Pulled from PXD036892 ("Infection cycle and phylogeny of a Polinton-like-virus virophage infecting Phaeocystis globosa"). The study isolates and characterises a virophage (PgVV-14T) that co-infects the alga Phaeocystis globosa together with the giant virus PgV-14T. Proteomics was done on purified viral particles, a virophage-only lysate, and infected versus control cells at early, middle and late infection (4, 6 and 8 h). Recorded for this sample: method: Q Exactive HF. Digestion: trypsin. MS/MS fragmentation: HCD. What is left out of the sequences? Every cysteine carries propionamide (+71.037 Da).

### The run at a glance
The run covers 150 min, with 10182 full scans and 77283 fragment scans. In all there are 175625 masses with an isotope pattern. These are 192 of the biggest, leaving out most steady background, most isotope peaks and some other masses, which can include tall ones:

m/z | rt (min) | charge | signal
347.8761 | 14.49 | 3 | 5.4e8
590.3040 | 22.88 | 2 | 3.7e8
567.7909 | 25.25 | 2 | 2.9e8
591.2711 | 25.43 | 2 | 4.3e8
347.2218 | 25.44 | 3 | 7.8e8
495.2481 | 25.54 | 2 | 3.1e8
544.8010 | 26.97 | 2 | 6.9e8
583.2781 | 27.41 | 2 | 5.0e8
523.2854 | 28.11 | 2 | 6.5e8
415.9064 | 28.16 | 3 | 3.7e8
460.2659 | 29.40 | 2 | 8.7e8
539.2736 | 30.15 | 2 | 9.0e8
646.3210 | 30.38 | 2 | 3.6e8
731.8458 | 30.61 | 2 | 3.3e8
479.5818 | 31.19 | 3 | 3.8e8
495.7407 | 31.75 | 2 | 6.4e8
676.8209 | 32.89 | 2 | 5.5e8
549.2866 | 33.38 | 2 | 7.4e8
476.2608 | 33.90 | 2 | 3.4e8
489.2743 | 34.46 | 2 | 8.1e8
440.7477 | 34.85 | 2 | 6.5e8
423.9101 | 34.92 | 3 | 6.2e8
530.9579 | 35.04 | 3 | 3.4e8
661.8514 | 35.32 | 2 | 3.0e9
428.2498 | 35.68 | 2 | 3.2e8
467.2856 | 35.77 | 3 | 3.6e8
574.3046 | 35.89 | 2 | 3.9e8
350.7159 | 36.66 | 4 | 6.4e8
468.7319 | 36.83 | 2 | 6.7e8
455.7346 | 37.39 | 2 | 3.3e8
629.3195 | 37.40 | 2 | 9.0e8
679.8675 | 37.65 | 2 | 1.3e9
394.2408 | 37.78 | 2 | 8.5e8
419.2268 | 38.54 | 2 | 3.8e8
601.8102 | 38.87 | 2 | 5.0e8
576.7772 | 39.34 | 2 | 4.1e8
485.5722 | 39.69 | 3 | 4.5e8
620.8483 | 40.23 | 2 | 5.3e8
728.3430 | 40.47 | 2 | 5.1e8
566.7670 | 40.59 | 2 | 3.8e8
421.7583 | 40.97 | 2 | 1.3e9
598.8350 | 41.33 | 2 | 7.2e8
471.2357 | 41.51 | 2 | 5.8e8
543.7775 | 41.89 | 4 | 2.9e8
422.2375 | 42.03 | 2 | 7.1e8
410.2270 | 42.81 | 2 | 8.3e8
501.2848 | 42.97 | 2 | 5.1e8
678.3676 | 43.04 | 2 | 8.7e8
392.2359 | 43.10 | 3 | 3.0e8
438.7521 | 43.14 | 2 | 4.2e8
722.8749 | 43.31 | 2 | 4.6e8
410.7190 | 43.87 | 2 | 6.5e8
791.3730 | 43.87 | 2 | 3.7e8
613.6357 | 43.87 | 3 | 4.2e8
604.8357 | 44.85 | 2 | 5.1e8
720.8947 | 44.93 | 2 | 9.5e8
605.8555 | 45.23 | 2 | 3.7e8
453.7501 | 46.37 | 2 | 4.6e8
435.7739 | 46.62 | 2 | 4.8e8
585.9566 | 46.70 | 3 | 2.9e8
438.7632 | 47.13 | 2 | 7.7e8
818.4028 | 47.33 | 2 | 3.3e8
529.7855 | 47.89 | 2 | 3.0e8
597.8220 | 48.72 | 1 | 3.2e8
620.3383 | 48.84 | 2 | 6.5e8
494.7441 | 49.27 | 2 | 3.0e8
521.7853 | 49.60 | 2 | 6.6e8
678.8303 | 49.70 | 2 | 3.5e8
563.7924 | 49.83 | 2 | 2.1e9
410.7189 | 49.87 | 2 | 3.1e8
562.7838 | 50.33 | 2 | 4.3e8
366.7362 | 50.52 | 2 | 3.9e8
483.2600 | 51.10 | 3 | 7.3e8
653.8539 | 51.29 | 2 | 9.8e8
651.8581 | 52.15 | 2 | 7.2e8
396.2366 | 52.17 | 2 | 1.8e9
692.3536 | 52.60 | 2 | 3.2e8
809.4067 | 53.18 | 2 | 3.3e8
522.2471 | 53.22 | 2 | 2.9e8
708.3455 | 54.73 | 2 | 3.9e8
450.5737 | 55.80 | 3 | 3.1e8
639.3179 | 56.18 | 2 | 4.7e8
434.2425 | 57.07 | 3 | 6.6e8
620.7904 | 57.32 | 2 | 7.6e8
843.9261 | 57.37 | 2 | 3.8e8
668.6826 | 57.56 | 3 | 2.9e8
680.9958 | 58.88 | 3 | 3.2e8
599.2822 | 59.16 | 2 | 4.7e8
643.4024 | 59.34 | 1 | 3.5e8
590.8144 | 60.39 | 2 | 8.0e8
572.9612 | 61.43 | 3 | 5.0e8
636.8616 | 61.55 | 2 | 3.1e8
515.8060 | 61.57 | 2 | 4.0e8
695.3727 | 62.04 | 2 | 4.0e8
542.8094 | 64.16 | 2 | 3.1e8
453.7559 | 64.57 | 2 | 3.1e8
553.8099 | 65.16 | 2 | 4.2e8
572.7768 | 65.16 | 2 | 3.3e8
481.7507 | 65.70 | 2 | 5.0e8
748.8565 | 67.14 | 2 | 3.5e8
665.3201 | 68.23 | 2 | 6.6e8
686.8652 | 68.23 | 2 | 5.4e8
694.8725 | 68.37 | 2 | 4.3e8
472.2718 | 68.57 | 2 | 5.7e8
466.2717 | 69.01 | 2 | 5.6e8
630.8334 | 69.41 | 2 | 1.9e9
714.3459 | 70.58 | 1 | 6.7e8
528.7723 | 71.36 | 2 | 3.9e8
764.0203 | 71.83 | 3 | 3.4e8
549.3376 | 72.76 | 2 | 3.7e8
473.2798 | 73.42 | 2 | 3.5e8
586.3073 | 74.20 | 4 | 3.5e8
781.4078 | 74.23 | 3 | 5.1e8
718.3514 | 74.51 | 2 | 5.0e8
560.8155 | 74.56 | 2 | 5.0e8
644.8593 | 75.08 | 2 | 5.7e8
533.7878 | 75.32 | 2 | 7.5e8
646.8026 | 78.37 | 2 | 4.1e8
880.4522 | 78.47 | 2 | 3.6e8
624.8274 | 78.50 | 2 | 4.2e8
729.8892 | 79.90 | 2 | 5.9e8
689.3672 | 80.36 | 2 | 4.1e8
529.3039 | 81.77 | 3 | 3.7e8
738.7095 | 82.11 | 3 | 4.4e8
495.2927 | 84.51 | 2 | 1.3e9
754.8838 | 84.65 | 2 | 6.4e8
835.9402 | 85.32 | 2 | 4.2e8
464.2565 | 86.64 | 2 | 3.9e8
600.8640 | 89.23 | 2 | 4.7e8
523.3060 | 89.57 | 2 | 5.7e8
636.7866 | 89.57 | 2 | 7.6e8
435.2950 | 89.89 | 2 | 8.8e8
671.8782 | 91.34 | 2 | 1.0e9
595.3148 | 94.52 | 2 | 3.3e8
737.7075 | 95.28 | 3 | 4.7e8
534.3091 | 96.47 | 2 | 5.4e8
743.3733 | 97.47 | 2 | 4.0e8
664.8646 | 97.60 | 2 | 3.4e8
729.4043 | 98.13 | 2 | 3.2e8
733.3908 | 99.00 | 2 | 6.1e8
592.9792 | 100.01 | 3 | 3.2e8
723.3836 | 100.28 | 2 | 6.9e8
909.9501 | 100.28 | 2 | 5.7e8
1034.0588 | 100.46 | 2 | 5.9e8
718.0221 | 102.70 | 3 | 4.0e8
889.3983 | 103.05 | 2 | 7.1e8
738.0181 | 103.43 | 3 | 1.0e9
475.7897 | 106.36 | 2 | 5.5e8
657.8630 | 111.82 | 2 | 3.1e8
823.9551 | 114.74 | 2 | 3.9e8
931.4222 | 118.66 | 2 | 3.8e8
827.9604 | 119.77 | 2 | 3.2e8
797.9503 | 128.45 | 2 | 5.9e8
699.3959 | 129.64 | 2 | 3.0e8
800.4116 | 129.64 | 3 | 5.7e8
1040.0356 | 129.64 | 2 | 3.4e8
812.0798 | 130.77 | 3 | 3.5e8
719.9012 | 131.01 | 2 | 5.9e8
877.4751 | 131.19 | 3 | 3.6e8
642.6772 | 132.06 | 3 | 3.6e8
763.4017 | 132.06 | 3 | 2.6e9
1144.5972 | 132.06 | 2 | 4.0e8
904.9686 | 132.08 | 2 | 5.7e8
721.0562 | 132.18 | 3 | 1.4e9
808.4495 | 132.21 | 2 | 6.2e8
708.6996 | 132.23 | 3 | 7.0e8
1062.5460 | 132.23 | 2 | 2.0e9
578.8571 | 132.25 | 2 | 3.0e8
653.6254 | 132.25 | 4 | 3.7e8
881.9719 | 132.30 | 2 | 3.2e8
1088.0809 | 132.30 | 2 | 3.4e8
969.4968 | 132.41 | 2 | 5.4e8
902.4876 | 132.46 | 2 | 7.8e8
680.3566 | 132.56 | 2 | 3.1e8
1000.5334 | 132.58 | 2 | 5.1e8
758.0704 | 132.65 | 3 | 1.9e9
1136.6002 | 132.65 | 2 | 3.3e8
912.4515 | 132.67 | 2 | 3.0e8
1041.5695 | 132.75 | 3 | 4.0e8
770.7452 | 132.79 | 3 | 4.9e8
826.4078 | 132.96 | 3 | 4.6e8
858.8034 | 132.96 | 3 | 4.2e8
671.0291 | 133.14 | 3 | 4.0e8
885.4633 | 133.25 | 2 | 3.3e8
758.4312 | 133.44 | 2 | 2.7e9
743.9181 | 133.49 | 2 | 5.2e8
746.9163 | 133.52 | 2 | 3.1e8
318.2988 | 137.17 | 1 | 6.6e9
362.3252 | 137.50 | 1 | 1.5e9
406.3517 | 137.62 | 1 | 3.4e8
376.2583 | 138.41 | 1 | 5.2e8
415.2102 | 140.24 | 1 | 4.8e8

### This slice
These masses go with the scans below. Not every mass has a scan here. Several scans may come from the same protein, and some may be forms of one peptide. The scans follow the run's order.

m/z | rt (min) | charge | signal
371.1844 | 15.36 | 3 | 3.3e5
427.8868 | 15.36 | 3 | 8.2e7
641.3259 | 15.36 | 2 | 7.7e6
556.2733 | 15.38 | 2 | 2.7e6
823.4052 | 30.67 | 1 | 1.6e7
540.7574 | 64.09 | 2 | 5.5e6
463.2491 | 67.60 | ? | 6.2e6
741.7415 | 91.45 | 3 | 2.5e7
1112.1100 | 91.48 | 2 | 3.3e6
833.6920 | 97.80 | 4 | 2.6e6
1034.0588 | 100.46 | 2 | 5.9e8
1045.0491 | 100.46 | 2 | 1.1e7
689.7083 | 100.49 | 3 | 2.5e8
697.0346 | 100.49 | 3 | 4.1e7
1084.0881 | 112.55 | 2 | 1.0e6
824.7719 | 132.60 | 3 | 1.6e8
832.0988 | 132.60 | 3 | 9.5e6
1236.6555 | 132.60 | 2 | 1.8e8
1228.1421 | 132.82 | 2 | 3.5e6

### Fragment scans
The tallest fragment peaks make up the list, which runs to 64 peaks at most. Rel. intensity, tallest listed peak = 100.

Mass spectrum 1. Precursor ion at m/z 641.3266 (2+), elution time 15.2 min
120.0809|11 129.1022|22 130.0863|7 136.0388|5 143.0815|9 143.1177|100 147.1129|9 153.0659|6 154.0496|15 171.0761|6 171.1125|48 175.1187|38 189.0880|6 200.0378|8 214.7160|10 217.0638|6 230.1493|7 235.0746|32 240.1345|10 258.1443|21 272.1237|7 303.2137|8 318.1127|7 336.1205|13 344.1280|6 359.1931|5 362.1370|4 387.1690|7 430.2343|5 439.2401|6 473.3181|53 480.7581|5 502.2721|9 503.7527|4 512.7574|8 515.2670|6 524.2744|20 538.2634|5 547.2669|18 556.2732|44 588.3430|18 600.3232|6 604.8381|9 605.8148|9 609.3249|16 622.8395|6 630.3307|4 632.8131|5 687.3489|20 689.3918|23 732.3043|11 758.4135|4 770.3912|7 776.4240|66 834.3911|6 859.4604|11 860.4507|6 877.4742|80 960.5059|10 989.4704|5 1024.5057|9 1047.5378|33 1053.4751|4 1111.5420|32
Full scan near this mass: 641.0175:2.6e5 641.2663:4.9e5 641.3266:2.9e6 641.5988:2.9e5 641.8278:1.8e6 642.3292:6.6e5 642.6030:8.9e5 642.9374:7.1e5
Annotated peaks:
ion	m/z
y1 +R	175.12
y2 +K	303.21
y4 +GL	473.32
y5 +D	588.34
y6 +T	689.39
y7 +S	776.42
y8 +T	877.47
y8++	439.24
y9 +M(+15.99)	1024.51
y9++	512.76
y10 +S	1111.54
y10++	556.27
b2 +AV	171.11
b3 +S	258.14
y7-H2O	758.41
y8-H2O	859.46
y8-NH3	860.45
y8-H2O++	430.23
y9-CH4SO	960.51
y9-CH4SO++	480.76
y9-H2O++	503.75
y10-CH4SO	1047.54
y10-CH4SO++	524.27
y10-H2O++	547.27
b3-H2O	240.13
b4-H2O	387.17
a2	143.12
a3	230.15
precursor-CH4SO++	609.32
precursor-NH3++	632.81
int TS-H2O	171.08
int TS	189.09
int SM(+15.99)-H2O	217.06
int SM(+15.99)	235.07
int SM(+15.99)T-H2O	318.11
int SM(+15.99)T	336.12
Sequences that fit:
  AVSM(+15.99)TSTDGLKR	99%
From: ATP synthase subunit beta, chloroplastic (atpB, R9ZU48, Phaeocystis globosa)

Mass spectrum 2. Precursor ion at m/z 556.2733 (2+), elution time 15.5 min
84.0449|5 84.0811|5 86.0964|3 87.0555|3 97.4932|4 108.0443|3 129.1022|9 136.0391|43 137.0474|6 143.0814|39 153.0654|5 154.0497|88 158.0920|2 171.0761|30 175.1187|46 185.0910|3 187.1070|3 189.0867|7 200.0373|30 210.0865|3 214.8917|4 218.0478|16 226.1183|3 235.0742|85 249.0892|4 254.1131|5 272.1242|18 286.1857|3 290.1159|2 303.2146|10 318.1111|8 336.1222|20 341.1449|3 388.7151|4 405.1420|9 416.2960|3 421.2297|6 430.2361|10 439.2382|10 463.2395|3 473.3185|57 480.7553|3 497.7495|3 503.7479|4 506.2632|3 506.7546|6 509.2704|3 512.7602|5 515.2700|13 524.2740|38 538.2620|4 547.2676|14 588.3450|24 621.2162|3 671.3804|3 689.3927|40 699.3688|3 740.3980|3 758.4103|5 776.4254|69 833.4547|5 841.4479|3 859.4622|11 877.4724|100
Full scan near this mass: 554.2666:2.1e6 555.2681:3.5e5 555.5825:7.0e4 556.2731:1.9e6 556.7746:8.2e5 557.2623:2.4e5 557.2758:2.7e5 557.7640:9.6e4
Against scan 1, the neutral mass is about 170.11 Da lighter. The two peak together, so the shorter may have broken off the longer in the ion source. Shared peaks include that scan's y2, y4, y5, y6, y7, y8, y8++ and y9++.
Annotated peaks:
ion	m/z
y1 +R	175.12
y2 +K	303.21
y3 +L	416.30
y4 +G	473.32
y5 +D	588.35
y6 +T	689.39
y7 +S	776.43
y7++	388.72
y8 +T	877.47
y8++	439.24
y9++ +M(+15.99)	512.76
b2 +SM(+15.99)	235.07
b3 +T	336.12
y1-NH3	158.09
y2-NH3	286.19
y6-H2O	671.38
y7-H2O	758.41
y8-H2O	859.46
y8-H2O++	430.24
y9-CH4SO++	480.76
y9-H2O++	503.75
b2-CH4SO	171.08
b3-CH4SO	272.12
b3-H2O	318.11
b4-H2O	405.14
b6-H2O	621.22
precursor-CH4SO++	524.27
precursor-H2O++	547.27
int TS	189.09
int M(+15.99)T	249.09
K-NH3 immonium	84.08
L/I immonium	86.10
Sequences that fit:
  SM(+15.99)TSTDGLKR	99%
From: ATP synthase subunit beta, chloroplastic (atpB, R9ZU48, Phaeocystis globosa)

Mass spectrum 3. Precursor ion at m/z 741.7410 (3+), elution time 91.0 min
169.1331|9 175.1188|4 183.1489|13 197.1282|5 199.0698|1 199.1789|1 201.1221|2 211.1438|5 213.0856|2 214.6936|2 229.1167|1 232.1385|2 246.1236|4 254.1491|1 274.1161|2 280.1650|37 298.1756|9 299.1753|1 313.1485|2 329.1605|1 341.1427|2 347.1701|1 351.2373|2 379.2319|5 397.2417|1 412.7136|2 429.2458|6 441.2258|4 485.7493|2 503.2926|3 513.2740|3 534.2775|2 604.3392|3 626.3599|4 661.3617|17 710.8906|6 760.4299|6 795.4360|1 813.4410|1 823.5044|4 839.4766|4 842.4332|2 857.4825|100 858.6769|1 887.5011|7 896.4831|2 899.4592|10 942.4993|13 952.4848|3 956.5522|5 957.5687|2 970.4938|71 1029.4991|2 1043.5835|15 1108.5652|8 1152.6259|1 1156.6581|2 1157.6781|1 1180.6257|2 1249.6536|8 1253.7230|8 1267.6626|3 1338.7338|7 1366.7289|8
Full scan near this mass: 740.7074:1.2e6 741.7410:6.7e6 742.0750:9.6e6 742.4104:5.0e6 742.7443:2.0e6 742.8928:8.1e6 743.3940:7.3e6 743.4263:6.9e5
Annotated peaks:
ion	m/z
y1 +R	175.12
y2 +G	232.14
y5 +GTL	503.29
y6 +T	604.34
y7 +G	661.36
y8 +V	760.43
y9 +P	857.48
y9++	429.25
y10 +V	956.55
y11 +S	1043.58
y12 +I	1156.66
y13 +P	1253.72
b5	513.27
b6 +I	626.36
b8 +DT	842.43
b9 +G	899.46
b10 +A	970.49
b10++	485.75
b11++ +P	534.28
b12 +I	1180.63
b13 +S	1267.66
b14 +V	1366.73
y9-H2O	839.48
b8-H2O++	412.71
b9-H2O++	441.23
b10-H2O	952.48
b13-H2O	1249.65
a10	942.50
a14	1338.73
int VP-CO	169.13
int PI-CO	183.15
int VP	197.13
int IS	201.12
int PI	211.14
int EV	229.12
int PVG	254.15
int PIS-H2O	280.17
int PIS	298.18
int PISV	397.24
Sequences that fit:
  RGAEVIDTGAPISVPVGTGTLGR	99%
From: ATP synthase subunit beta, chloroplastic (atpB, R9ZU48, Phaeocystis globosa)

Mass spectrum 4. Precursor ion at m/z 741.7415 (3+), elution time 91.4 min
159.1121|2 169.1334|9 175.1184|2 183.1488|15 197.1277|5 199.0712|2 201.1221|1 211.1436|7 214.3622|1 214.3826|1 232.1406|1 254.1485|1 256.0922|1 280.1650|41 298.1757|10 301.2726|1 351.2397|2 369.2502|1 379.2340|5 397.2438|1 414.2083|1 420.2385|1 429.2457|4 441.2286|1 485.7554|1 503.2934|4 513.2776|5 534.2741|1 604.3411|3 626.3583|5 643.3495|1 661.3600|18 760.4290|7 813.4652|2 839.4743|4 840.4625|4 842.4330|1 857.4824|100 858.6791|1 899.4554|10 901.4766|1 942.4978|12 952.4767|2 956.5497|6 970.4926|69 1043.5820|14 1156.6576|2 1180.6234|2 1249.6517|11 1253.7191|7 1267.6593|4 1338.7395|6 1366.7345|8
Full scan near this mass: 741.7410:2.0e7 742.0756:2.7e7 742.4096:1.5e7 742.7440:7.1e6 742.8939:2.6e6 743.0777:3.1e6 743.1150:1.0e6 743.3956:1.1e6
Same precursor as scan 3 and at about the same time. Shared peaks include that scan's y7, y8, y9, y9++, y10, y11, y12 and y13.
Annotated peaks:
ion	m/z
y1 +R	175.12
y2 +G	232.14
y5 +GTL	503.29
y6 +T	604.34
y7 +G	661.36
y8 +V	760.43
y9 +P	857.48
y9++	429.25
y10 +V	956.55
y11 +S	1043.58
y12 +I	1156.66
y13 +P	1253.72
b4	414.21
b5 +V	513.28
b6 +I	626.36
b8 +DT	842.43
b9 +G	899.46
b10 +A	970.49
b10++	485.76
b11++ +P	534.27
b12 +I	1180.62
b13 +S	1267.66
b14 +V	1366.73
y7-H2O	643.35
y9-H2O	839.47
y9-NH3	840.46
y9-H2O++	420.24
b9-H2O++	441.23
b10-H2O	952.48
b13-H2O	1249.65
a10	942.50
a14	1338.74
int VP-CO	169.13
int PI-CO	183.15
int VP	197.13
int IS	201.12
int PI	211.14
int PVG	254.15
int PIS-H2O	280.17
int PIS	298.18
int PISV	397.24
Sequences that fit:
  RGAEVIDTGAPISVPVGTGTLGR	99%
From: ATP synthase subunit beta, chloroplastic (atpB, R9ZU48, Phaeocystis globosa)

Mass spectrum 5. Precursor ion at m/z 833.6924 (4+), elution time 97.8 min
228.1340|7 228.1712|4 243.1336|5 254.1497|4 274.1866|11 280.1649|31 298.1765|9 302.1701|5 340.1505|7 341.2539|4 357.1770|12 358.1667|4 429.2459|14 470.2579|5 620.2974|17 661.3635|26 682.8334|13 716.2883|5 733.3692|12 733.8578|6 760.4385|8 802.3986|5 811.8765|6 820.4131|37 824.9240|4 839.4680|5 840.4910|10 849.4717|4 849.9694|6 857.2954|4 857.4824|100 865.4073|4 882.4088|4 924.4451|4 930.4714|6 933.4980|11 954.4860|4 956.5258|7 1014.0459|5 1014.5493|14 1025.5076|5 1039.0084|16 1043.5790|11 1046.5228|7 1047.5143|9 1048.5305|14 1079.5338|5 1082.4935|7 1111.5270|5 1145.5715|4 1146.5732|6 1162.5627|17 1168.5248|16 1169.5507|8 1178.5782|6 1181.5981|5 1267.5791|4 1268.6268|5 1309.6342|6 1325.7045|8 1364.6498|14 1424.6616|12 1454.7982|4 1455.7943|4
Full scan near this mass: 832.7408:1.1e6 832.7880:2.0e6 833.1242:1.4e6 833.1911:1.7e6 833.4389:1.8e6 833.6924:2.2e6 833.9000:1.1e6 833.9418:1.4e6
Annotated peaks:
ion	m/z
y7	661.36
y8 +V	760.44
y9 +P	857.48
y9++	429.25
y11 +SV	1043.58
b18++	924.45
b21++ +TGA	1039.01
y9-H2O	839.47
y10-NH3++	470.26
y30-NH3++	1454.80
b24-H2O++	1178.58
int PVG	254.15
int PIS-H2O	280.16
int PIS	298.18
int GAEV	357.18
Sequences that fit:
  AVSM(+15.99)TSTDGLKRGAEVIDTGAPISVPVGTGTLGR via the M+2 peak	60%
  none of these	40%
From: ATP synthase subunit beta, chloroplastic (atpB, R9ZU48, Phaeocystis globosa), if the peptide is right

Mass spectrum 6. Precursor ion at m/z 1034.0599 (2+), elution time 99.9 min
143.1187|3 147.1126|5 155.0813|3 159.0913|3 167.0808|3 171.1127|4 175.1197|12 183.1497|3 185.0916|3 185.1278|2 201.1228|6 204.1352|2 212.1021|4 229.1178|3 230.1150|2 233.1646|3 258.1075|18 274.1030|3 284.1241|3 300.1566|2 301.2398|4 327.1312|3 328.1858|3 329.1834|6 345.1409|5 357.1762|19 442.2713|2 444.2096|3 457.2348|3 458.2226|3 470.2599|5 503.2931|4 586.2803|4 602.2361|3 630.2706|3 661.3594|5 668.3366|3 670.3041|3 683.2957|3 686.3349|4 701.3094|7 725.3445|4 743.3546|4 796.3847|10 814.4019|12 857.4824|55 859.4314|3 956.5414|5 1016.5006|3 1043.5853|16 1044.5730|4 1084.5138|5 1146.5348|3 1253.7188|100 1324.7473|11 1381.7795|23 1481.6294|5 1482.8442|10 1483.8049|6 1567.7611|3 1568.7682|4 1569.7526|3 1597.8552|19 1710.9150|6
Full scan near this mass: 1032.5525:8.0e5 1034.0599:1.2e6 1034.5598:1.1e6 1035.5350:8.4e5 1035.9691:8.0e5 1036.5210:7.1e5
Relative to scan 3, this peptide measures about 156.10 Da lighter. Shared peaks include that scan's y1, y5, y7, y9, y10, y11 and y13. Moved by the same mass: scan 3's b5 to 357.18 (b4 here), b6 to 470.26 (b5 here), b8 to 686.33 (b7 here), b9 to 743.35 (b8 here), b10 to 814.40 (b9 here).
Annotated peaks:
ion	m/z
y1 +R	175.12
y5	503.29
y7 +GT	661.36
y9 +PV	857.48
y10 +V	956.54
y11 +S	1043.59
y13 +PI	1253.72
y14 +A	1324.75
y15 +G	1381.78
y16 +T	1482.84
y17 +D	1597.86
y18 +I	1710.92
b3 +GAE	258.11
b4 +V	357.18
b5 +I	470.26
b7 +DT	686.33
b8 +G	743.35
b9 +A	814.40
b8-H2O	725.34
b9-H2O	796.38
a3	230.12
a4	329.18
int LG-CO	143.12
int LG	171.11
int IS	201.12
int EV	229.12
int DTG	274.10
int AEV	300.16
int VID	328.19
int DTGA	345.14
Sequences that fit:
  GAEVIDTGAPISVPVGTGTLGR	99%
From: ATP synthase subunit beta, chloroplastic (atpB, R9ZU48, Phaeocystis globosa)

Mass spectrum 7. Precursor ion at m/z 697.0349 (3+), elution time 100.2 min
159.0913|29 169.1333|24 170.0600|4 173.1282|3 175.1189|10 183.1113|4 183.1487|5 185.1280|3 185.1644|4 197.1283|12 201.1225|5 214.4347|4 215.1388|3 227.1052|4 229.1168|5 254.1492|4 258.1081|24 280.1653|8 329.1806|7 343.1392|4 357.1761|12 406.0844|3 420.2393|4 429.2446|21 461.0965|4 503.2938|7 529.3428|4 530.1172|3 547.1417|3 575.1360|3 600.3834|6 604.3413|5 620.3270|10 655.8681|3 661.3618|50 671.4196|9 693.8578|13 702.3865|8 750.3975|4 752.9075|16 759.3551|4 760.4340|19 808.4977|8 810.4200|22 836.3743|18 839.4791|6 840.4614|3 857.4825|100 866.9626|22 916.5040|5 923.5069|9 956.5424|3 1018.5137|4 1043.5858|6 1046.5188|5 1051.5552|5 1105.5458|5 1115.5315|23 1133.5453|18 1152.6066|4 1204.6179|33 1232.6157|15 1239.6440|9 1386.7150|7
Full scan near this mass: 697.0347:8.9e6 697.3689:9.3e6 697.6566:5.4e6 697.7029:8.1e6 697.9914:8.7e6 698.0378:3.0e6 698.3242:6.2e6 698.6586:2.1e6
Annotated peaks: none made
Sequences that fit: unassigned

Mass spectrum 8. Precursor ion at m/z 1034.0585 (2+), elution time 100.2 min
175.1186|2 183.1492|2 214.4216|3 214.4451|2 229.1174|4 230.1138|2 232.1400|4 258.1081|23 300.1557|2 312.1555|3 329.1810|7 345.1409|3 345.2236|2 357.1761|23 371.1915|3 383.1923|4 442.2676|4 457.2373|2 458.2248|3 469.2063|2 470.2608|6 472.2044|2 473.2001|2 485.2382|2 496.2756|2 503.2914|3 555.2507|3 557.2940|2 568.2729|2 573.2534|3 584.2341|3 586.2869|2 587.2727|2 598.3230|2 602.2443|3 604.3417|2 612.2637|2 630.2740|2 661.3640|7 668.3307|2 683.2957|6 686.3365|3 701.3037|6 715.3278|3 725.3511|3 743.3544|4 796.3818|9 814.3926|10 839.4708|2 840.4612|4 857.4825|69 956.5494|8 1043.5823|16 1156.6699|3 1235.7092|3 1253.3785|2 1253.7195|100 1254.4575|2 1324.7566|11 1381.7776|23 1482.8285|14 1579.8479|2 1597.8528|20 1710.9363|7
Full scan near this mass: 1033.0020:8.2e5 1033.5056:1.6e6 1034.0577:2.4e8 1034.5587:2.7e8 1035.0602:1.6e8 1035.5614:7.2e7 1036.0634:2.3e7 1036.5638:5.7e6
The same precursor as scan 6 and at about the same time. Shared peaks include scan 6's y10, y11, y13, y14, y15, y16, y17 and y18.
Annotated peaks:
ion	m/z
y1 +R	175.12
y2 +G	232.14
y3 +L	345.22
y5 +GT	503.29
y6 +T	604.34
y7 +G	661.36
y9 +PV	857.48
y10 +V	956.55
y11 +S	1043.58
y12 +I	1156.67
y13 +P	1253.72
y14 +A	1324.76
y15 +G	1381.78
y16 +T	1482.83
y17 +D	1597.85
y18 +I	1710.94
b3 +GAE	258.11
b4 +V	357.18
b5 +I	470.26
b7 +DT	686.34
b8 +G	743.35
b9 +A	814.39
y9-H2O	839.47
y9-NH3	840.46
y13-H2O	1235.71
y17-H2O	1579.85
b7-H2O	668.33
b8-H2O	725.35
b9-H2O	796.38
a3	230.11
a4	329.18
a5	442.27
int EV	229.12
int AEV	300.16
int DTGA	345.14
Sequences that fit:
  GAEVIDTGAPISVPVGTGTLGR	99%
From: ATP synthase subunit beta, chloroplastic (atpB, R9ZU48, Phaeocystis globosa)

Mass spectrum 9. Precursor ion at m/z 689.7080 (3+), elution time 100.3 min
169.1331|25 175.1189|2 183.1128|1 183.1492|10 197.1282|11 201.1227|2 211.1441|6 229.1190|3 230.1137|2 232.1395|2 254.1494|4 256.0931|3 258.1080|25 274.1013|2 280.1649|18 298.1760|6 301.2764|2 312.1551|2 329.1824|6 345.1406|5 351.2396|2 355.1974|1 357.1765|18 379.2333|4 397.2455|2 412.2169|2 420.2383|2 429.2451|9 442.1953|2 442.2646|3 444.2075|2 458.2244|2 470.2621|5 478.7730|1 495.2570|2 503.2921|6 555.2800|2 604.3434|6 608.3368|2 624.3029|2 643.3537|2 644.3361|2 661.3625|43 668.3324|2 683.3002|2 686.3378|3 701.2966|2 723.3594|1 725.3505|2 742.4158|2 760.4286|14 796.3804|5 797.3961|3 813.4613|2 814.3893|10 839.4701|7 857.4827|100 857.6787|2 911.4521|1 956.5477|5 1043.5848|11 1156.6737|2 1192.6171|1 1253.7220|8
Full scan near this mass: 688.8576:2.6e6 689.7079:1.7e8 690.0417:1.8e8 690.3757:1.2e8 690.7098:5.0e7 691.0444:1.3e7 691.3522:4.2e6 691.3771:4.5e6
The same neutral mass as scan 8, at another charge and at about the same time. Shared peaks include scan 8's y5, y6, y7, y9, y10, y11, y12 and y13.
Annotated peaks:
ion	m/z
y1 +R	175.12
y2 +G	232.14
y5 +GTL	503.29
y6 +T	604.34
y7 +G	661.36
y8 +V	760.43
y9 +P	857.48
y9++	429.25
y10 +V	956.55
y10++	478.77
y11 +S	1043.58
y12 +I	1156.67
y13 +P	1253.72
b3 +GAE	258.11
b4 +V	357.18
b5 +I	470.26
b7 +DT	686.34
b9 +GA	814.39
b10 +P	911.45
y7-H2O	643.35
y7-NH3	644.34
y8-H2O	742.42
y9-H2O	839.47
y9-H2O++	420.24
b7-H2O	668.33
b8-H2O	725.35
b9-H2O	796.38
b13-H2O	1192.62
a3	230.11
a4	329.18
a5	442.26
int VP-CO	169.13
int IS-H2O	183.11
int PI-CO	183.15
int VP	197.13
int IS	201.12
int PI	211.14
int EV	229.12
int PVG	254.15
int DTG-H2O	256.09
int DTG	274.10
int PIS-H2O	280.16
int PIS	298.18
int DTGA	345.14
int PVGT	355.20
int PISV	397.25
int PVGTG	412.22
Sequences that fit:
  GAEVIDTGAPISVPVGTGTLGR	99%
From: ATP synthase subunit beta, chloroplastic (atpB, R9ZU48, Phaeocystis globosa)

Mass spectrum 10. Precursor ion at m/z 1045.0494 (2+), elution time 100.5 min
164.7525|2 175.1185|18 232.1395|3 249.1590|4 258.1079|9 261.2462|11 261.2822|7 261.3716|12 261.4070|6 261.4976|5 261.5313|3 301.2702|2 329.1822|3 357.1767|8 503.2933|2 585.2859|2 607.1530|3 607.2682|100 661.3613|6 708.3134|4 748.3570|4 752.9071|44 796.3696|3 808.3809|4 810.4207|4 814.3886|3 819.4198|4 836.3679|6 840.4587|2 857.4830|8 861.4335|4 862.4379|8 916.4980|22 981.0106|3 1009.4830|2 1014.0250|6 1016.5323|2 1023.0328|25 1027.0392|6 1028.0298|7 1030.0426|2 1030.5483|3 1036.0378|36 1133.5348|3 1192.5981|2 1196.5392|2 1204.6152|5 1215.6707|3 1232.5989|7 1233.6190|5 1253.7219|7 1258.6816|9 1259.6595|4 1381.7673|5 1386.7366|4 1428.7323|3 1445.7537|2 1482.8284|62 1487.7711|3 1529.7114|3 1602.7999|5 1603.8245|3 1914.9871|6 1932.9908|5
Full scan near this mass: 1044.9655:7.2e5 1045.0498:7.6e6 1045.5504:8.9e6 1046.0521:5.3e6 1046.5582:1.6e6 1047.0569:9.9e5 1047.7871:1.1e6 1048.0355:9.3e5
Relative to scan 6, this peptide measures about 21.98 Da heavier. Recurring here: that scan's b4, y1, y5, y7, y9, y13, y15 and y16. Shifted by that mass: scan 6's b7 to 708.31, b9 to 836.37.
Annotated peaks:
ion	m/z
y1 +R	175.12
y2 +G	232.14
y5 +GTL	503.29
y7 +GT	661.36
y9 +PV	857.48
y13	1253.72
y15 +GA	1381.77
y16 +T	1482.83
y17++ +D(+21.98)	810.42
y19++ +VI	916.50
y20++ +E	981.01
y21++ +A	1016.53
b3 +GAE	258.11
b4 +V	357.18
b6 +ID(+21.98)	607.27
b7 +T	708.31
b9 +GA	836.37
b12 +PIS	1133.53
b13 +V	1232.60
b15 +PV	1428.73
b21	1914.99
y9-NH3	840.46
y17-NH3	1602.80
a4	329.18
a9	808.38
a13	1204.62
precursor-H2O++	1036.04
Sequences that fit:
  GAEVIDTGAPISVPVGTGTLGR + a sodium ion in place of a proton (+21.982 Da) (site open)	90%
From: ATP synthase subunit beta, chloroplastic (atpB, R9ZU48, Phaeocystis globosa)

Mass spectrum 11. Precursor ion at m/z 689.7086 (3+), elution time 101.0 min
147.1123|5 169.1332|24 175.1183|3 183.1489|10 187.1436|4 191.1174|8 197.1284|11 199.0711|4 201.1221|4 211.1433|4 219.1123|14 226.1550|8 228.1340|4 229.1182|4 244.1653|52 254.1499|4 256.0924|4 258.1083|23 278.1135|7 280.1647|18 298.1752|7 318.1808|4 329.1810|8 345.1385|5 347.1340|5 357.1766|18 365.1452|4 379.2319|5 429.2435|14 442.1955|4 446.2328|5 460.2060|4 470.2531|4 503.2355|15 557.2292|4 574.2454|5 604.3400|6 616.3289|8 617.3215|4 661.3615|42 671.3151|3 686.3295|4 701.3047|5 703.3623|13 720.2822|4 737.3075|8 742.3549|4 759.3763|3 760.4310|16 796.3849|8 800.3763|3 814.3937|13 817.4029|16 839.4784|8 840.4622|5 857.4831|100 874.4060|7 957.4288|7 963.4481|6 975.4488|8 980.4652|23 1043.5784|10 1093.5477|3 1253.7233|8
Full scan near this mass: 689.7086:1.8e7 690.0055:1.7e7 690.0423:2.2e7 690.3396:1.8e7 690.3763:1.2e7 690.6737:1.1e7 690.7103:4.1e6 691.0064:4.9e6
Same neutral mass as scan 6, in a different charge state. Shared peaks include scan 6's b4, b7, b9, y1, y7, y9, y11 and y13.
Annotated peaks:
ion	m/z
y1 +R	175.12
y6	604.34
y7 +G	661.36
y8 +V	760.43
y9 +P	857.48
y9++	429.24
y11 +SV	1043.58
y13 +PI	1253.72
b3 +GAE	258.11
b4 +V	357.18
b7 +IDT	686.33
b9 +GA	814.39
y9-H2O	839.48
y9-NH3	840.46
b9-H2O	796.38
b12-H2O	1093.55
a4	329.18
int VP-CO	169.13
int PI-CO	183.15
int VP	197.13
int IS	201.12
int PI	211.14
int EV	229.12
int PVG	254.15
int PIS-H2O	280.16
int PIS	298.18
int DTGA	345.14
Sequences that fit:
  GAEVIDTGAPISVPVGTGTLGR	99%
From: ATP synthase subunit beta, chloroplastic (atpB, R9ZU48, Phaeocystis globosa)

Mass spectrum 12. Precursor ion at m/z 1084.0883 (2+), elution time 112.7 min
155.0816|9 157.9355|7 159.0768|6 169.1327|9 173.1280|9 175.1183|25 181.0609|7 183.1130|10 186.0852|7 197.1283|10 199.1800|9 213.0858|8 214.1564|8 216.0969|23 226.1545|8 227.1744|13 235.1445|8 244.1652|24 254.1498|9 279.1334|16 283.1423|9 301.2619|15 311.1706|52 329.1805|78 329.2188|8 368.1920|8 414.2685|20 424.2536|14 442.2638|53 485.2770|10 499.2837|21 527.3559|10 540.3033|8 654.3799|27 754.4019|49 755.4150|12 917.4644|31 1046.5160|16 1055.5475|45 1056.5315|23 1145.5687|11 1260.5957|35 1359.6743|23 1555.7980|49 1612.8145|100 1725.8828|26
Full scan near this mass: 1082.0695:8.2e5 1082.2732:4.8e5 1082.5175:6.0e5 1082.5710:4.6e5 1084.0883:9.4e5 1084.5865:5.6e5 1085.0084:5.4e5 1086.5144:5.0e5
Annotated peaks:
ion	m/z
y2 +PK	244.17
y7	754.40
y8 +Y	917.46
y9 +E	1046.52
y10 +V	1145.57
y11 +D	1260.60
y12 +V	1359.67
y14 +PV	1555.80
y15 +G	1612.81
y16 +I	1725.88
b3 +ISQ	329.18
b4 +I	442.26
y2-H2O	226.15
b2-H2O	183.11
b3-H2O	311.17
b4-H2O	424.25
a2	173.13
a4	414.27
int GP	155.08
int PV-CO	169.13
int PV	197.13
int II-CO	199.18
int SQ	216.10
int II	227.17
int GPV	254.15
Sequences that fit:
  ISQIIGPVVDVEYPNGELPK	98%
From: ATP synthase subunit beta, chloroplastic (atpB, R9ZU48, Phaeocystis globosa)

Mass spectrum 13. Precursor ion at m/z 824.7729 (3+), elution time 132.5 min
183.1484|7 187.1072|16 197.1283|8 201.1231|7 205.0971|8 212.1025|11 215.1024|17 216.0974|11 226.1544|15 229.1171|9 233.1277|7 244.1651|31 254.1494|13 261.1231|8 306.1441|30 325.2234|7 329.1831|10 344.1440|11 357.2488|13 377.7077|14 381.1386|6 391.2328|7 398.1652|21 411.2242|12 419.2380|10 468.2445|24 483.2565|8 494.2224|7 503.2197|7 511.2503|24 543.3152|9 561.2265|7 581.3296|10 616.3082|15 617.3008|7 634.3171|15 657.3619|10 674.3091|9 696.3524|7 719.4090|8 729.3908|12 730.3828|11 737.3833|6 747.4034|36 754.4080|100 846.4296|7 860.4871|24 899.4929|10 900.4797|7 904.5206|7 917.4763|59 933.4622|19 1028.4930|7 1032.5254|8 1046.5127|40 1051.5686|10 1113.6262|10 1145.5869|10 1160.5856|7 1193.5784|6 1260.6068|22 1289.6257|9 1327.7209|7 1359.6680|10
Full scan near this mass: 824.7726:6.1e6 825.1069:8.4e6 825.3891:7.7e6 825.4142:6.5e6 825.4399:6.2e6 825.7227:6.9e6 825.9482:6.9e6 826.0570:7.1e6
Relative to scan 12, the neutral mass is about 305.13 Da heavier. Recurring here: scan 12's y2, y7, y8, y9, y10, y11 and y12. Moved by the same mass: that scan's b3 to 634.32 (b6 here), b4 to 747.40 (b7 here).
Annotated peaks:
ion	m/z
y2 +PK	244.17
y3 +L	357.25
y5 +GE	543.32
y6 +N	657.36
y6++	329.18
y7 +P	754.41
y7++	377.71
y8 +Y	917.48
y9 +E	1046.51
y10 +V	1145.59
y11 +D	1260.61
y12 +V	1359.67
b3 +TGF	306.14
b6 +ISQ	634.32
b7 +I	747.40
b8 +I	860.49
b11 +GPV	1113.63
b13 +VD	1327.72
y2-H2O	226.15
y7-NH3	737.38
y9-H2O	1028.49
b6-H2O	616.31
b7-H2O	729.39
b7-NH3	730.38
b9-H2O	899.49
b9-NH3	900.48
a7	719.41
int VD-CO	187.11
int PV	197.13
int IS	201.12
int GF	205.10
int PN	212.10
int VD	215.10
int SQ	216.10
int VE	229.12
int YP-CO	233.13
int GPV	254.15
int YP	261.12
int DVE	344.14
int PNGE	398.17
int PVVD	411.22
int PNGEL	511.25
Sequences that fit:
  TGFISQIIGPVVDVEYPNGELPK	99%
From: ATP synthase subunit beta, chloroplastic (atpB, R9ZU48, Phaeocystis globosa)

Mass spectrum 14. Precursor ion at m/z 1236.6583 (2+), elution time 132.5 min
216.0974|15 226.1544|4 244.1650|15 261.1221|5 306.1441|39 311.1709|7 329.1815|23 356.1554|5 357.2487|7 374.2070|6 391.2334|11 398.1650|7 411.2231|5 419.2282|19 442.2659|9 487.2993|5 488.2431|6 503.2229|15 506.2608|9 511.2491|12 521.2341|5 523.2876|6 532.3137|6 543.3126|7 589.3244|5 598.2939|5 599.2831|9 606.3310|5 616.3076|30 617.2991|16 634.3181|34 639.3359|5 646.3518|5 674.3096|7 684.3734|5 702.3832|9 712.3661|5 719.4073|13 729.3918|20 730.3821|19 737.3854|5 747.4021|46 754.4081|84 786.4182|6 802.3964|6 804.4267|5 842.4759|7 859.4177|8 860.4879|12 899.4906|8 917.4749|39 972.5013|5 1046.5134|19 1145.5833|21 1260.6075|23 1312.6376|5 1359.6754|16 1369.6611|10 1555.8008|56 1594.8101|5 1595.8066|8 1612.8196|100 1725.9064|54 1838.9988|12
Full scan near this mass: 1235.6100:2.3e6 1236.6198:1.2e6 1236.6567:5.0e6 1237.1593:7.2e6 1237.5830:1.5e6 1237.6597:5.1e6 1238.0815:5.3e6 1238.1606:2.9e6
Same neutral mass as scan 13, in a different charge state and at about the same time. Shared peaks include scan 13's y3, y5, y7, y8, y9, y10, y11 and y12.
Annotated peaks:
ion	m/z
y2 +PK	244.17
y3 +L	357.25
y5 +GE	543.31
y7 +PN	754.41
y8 +Y	917.47
y9 +E	1046.51
y10 +V	1145.58
y11 +D	1260.61
y12 +V	1359.68
y14 +PV	1555.80
y15 +G	1612.82
y16 +I	1725.91
y17 +I	1839.00
b3 +TGF	306.14
b4 +I	419.23
b5 +S	506.26
b6 +Q	634.32
b7 +I	747.40
b8 +I	860.49
y2-H2O	226.15
y7-NH3	737.39
y15-H2O	1594.81
y15-NH3	1595.81
b6-H2O	616.31
b7-H2O	729.39
b7-NH3	730.38
b8-H2O	842.48
b9-H2O	899.49
a4	391.23
a7	719.41
int SQ	216.10
int YP	261.12
int ISQ-H2O	311.17
int ISQ	329.18
int PNGE	398.17
int PVVD	411.22
int ISQI	442.27
int PNGEL	511.25
int PVVDVE	639.34
Sequences that fit:
  TGFISQIIGPVVDVEYPNGELPK	99%
From: ATP synthase subunit beta, chloroplastic (atpB, R9ZU48, Phaeocystis globosa)

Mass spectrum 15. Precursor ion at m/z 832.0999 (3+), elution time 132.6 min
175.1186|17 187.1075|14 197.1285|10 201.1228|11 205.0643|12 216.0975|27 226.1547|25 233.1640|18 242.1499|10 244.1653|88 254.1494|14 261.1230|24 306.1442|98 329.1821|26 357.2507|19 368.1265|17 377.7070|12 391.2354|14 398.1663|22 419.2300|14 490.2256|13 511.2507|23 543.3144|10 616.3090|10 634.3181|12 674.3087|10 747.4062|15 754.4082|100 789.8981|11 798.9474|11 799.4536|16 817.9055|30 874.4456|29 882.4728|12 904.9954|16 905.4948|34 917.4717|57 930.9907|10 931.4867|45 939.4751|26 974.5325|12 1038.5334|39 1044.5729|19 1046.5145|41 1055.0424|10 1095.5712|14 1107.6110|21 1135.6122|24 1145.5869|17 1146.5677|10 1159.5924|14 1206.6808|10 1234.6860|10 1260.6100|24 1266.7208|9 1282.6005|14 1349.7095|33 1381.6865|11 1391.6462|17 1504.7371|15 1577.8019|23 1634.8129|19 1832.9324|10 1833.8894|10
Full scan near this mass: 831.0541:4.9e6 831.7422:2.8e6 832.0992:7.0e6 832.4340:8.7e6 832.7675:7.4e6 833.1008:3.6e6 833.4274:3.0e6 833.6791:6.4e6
Annotated peaks: none made
Sequences that fit: no peptide assigned

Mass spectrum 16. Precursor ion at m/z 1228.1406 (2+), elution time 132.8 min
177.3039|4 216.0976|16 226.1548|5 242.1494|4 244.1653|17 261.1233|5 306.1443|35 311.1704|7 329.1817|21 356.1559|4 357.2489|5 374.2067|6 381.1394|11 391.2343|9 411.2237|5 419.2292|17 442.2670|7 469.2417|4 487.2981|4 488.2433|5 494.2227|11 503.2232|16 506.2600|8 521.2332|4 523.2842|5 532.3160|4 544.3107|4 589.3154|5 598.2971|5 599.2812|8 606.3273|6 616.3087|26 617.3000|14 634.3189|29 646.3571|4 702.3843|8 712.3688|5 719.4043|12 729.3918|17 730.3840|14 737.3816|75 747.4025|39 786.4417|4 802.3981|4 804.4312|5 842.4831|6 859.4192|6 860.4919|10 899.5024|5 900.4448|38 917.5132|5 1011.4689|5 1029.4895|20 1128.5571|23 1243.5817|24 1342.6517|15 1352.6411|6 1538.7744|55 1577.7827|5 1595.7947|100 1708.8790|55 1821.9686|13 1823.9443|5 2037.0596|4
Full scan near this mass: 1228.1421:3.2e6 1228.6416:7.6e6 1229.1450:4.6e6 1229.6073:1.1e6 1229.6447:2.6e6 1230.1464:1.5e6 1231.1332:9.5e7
Compared with scan 13, the neutral mass is about 17.03 Da lighter. Shared peaks include that scan's b3, b6, b7, b8, y2 and y3. Shifted by that mass: that scan's y7 to 737.38, y8 to 900.44, y9 to 1029.49, y10 to 1128.56, y11 to 1243.58.
Annotated peaks:
ion	m/z
y2 +PK	244.17
y3 +L	357.25
y7	737.38
y8 +Y	900.44
y9 +E	1029.49
y10 +V	1128.56
y11 +D	1243.58
y12 +V	1342.65
y14 +PV	1538.77
y15 +G	1595.79
y16 +I	1708.88
y17 +I	1821.97
y19 +SQ	2037.06
b3 +TGF	306.14
b4 +I	419.23
b5 +S	506.26
b6 +Q	634.32
b7 +I	747.40
b8 +I	860.49
b9 +G	917.51
y2-H2O	226.15
y9-H2O	1011.47
y15-H2O	1577.78
b6-H2O	616.31
b7-H2O	729.39
b7-NH3	730.38
b8-H2O	842.48
b9-H2O	899.50
a4	391.23
a6	606.33
a7	719.40
int SQ	216.10
int QI	242.15
int YP	261.12
int ISQ-H2O	311.17
int ISQ	329.18
int PN(-17.03)GE	381.14
int PVVD	411.22
int ISQI	442.27
int PN(-17.03)GEL	494.22
Sequences that fit:
  TGFISQIIGPVVDVEYPN(-17.03)GELPK	70%
  none of these	30%
From: ATP synthase subunit beta, chloroplastic (atpB, R9ZU48, Phaeocystis globosa), if the peptide is right

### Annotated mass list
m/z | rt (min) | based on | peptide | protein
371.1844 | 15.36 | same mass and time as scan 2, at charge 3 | SM(+15.99)TSTDGLKR | atpB
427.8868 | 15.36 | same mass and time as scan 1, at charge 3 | AVSM(+15.99)TSTDGLKR | atpB
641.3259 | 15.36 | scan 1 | AVSM(+15.99)TSTDGLKR | atpB
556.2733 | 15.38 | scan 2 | SM(+15.99)TSTDGLKR | atpB
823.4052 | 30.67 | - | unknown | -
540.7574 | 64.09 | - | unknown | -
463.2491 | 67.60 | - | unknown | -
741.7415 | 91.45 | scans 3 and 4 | RGAEVIDTGAPISVPVGTGTLGR | atpB
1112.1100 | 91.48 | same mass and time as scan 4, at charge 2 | RGAEVIDTGAPISVPVGTGTLGR | atpB
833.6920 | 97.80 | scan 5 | AVSM(+15.99)TSTDGLKRGAEVIDTGAPISVPVGTGTLGR via the M+2 peak (uncertain) | atpB, if the peptide is right
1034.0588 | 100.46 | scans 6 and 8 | GAEVIDTGAPISVPVGTGTLGR | atpB
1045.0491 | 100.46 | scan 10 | GAEVIDTGAPISVPVGTGTLGR + a sodium ion in place of a proton (+21.982 Da) (site open) | atpB
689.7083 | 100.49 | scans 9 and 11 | GAEVIDTGAPISVPVGTGTLGR | atpB
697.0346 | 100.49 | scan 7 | unknown | -
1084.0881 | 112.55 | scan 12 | ISQIIGPVVDVEYPNGELPK | atpB
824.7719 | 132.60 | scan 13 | TGFISQIIGPVVDVEYPNGELPK | atpB
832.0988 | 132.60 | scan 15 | unknown | -
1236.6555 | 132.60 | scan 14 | TGFISQIIGPVVDVEYPNGELPK | atpB
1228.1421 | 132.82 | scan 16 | TGFISQIIGPVVDVEYPN(-17.03)GELPK (uncertain) | atpB, if the peptide is right

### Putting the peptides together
- Scans 1, 2, 3, 4, 6, 8, 9, 10, 11, 12, 13 and 14: 6 peptides of ATP synthase subunit beta, chloroplastic (atpB, R9ZU48, Phaeocystis globosa). These scans cover residues 8-30 and 59-92 of its 474 residues. Scans 5 and 16 may belong here too.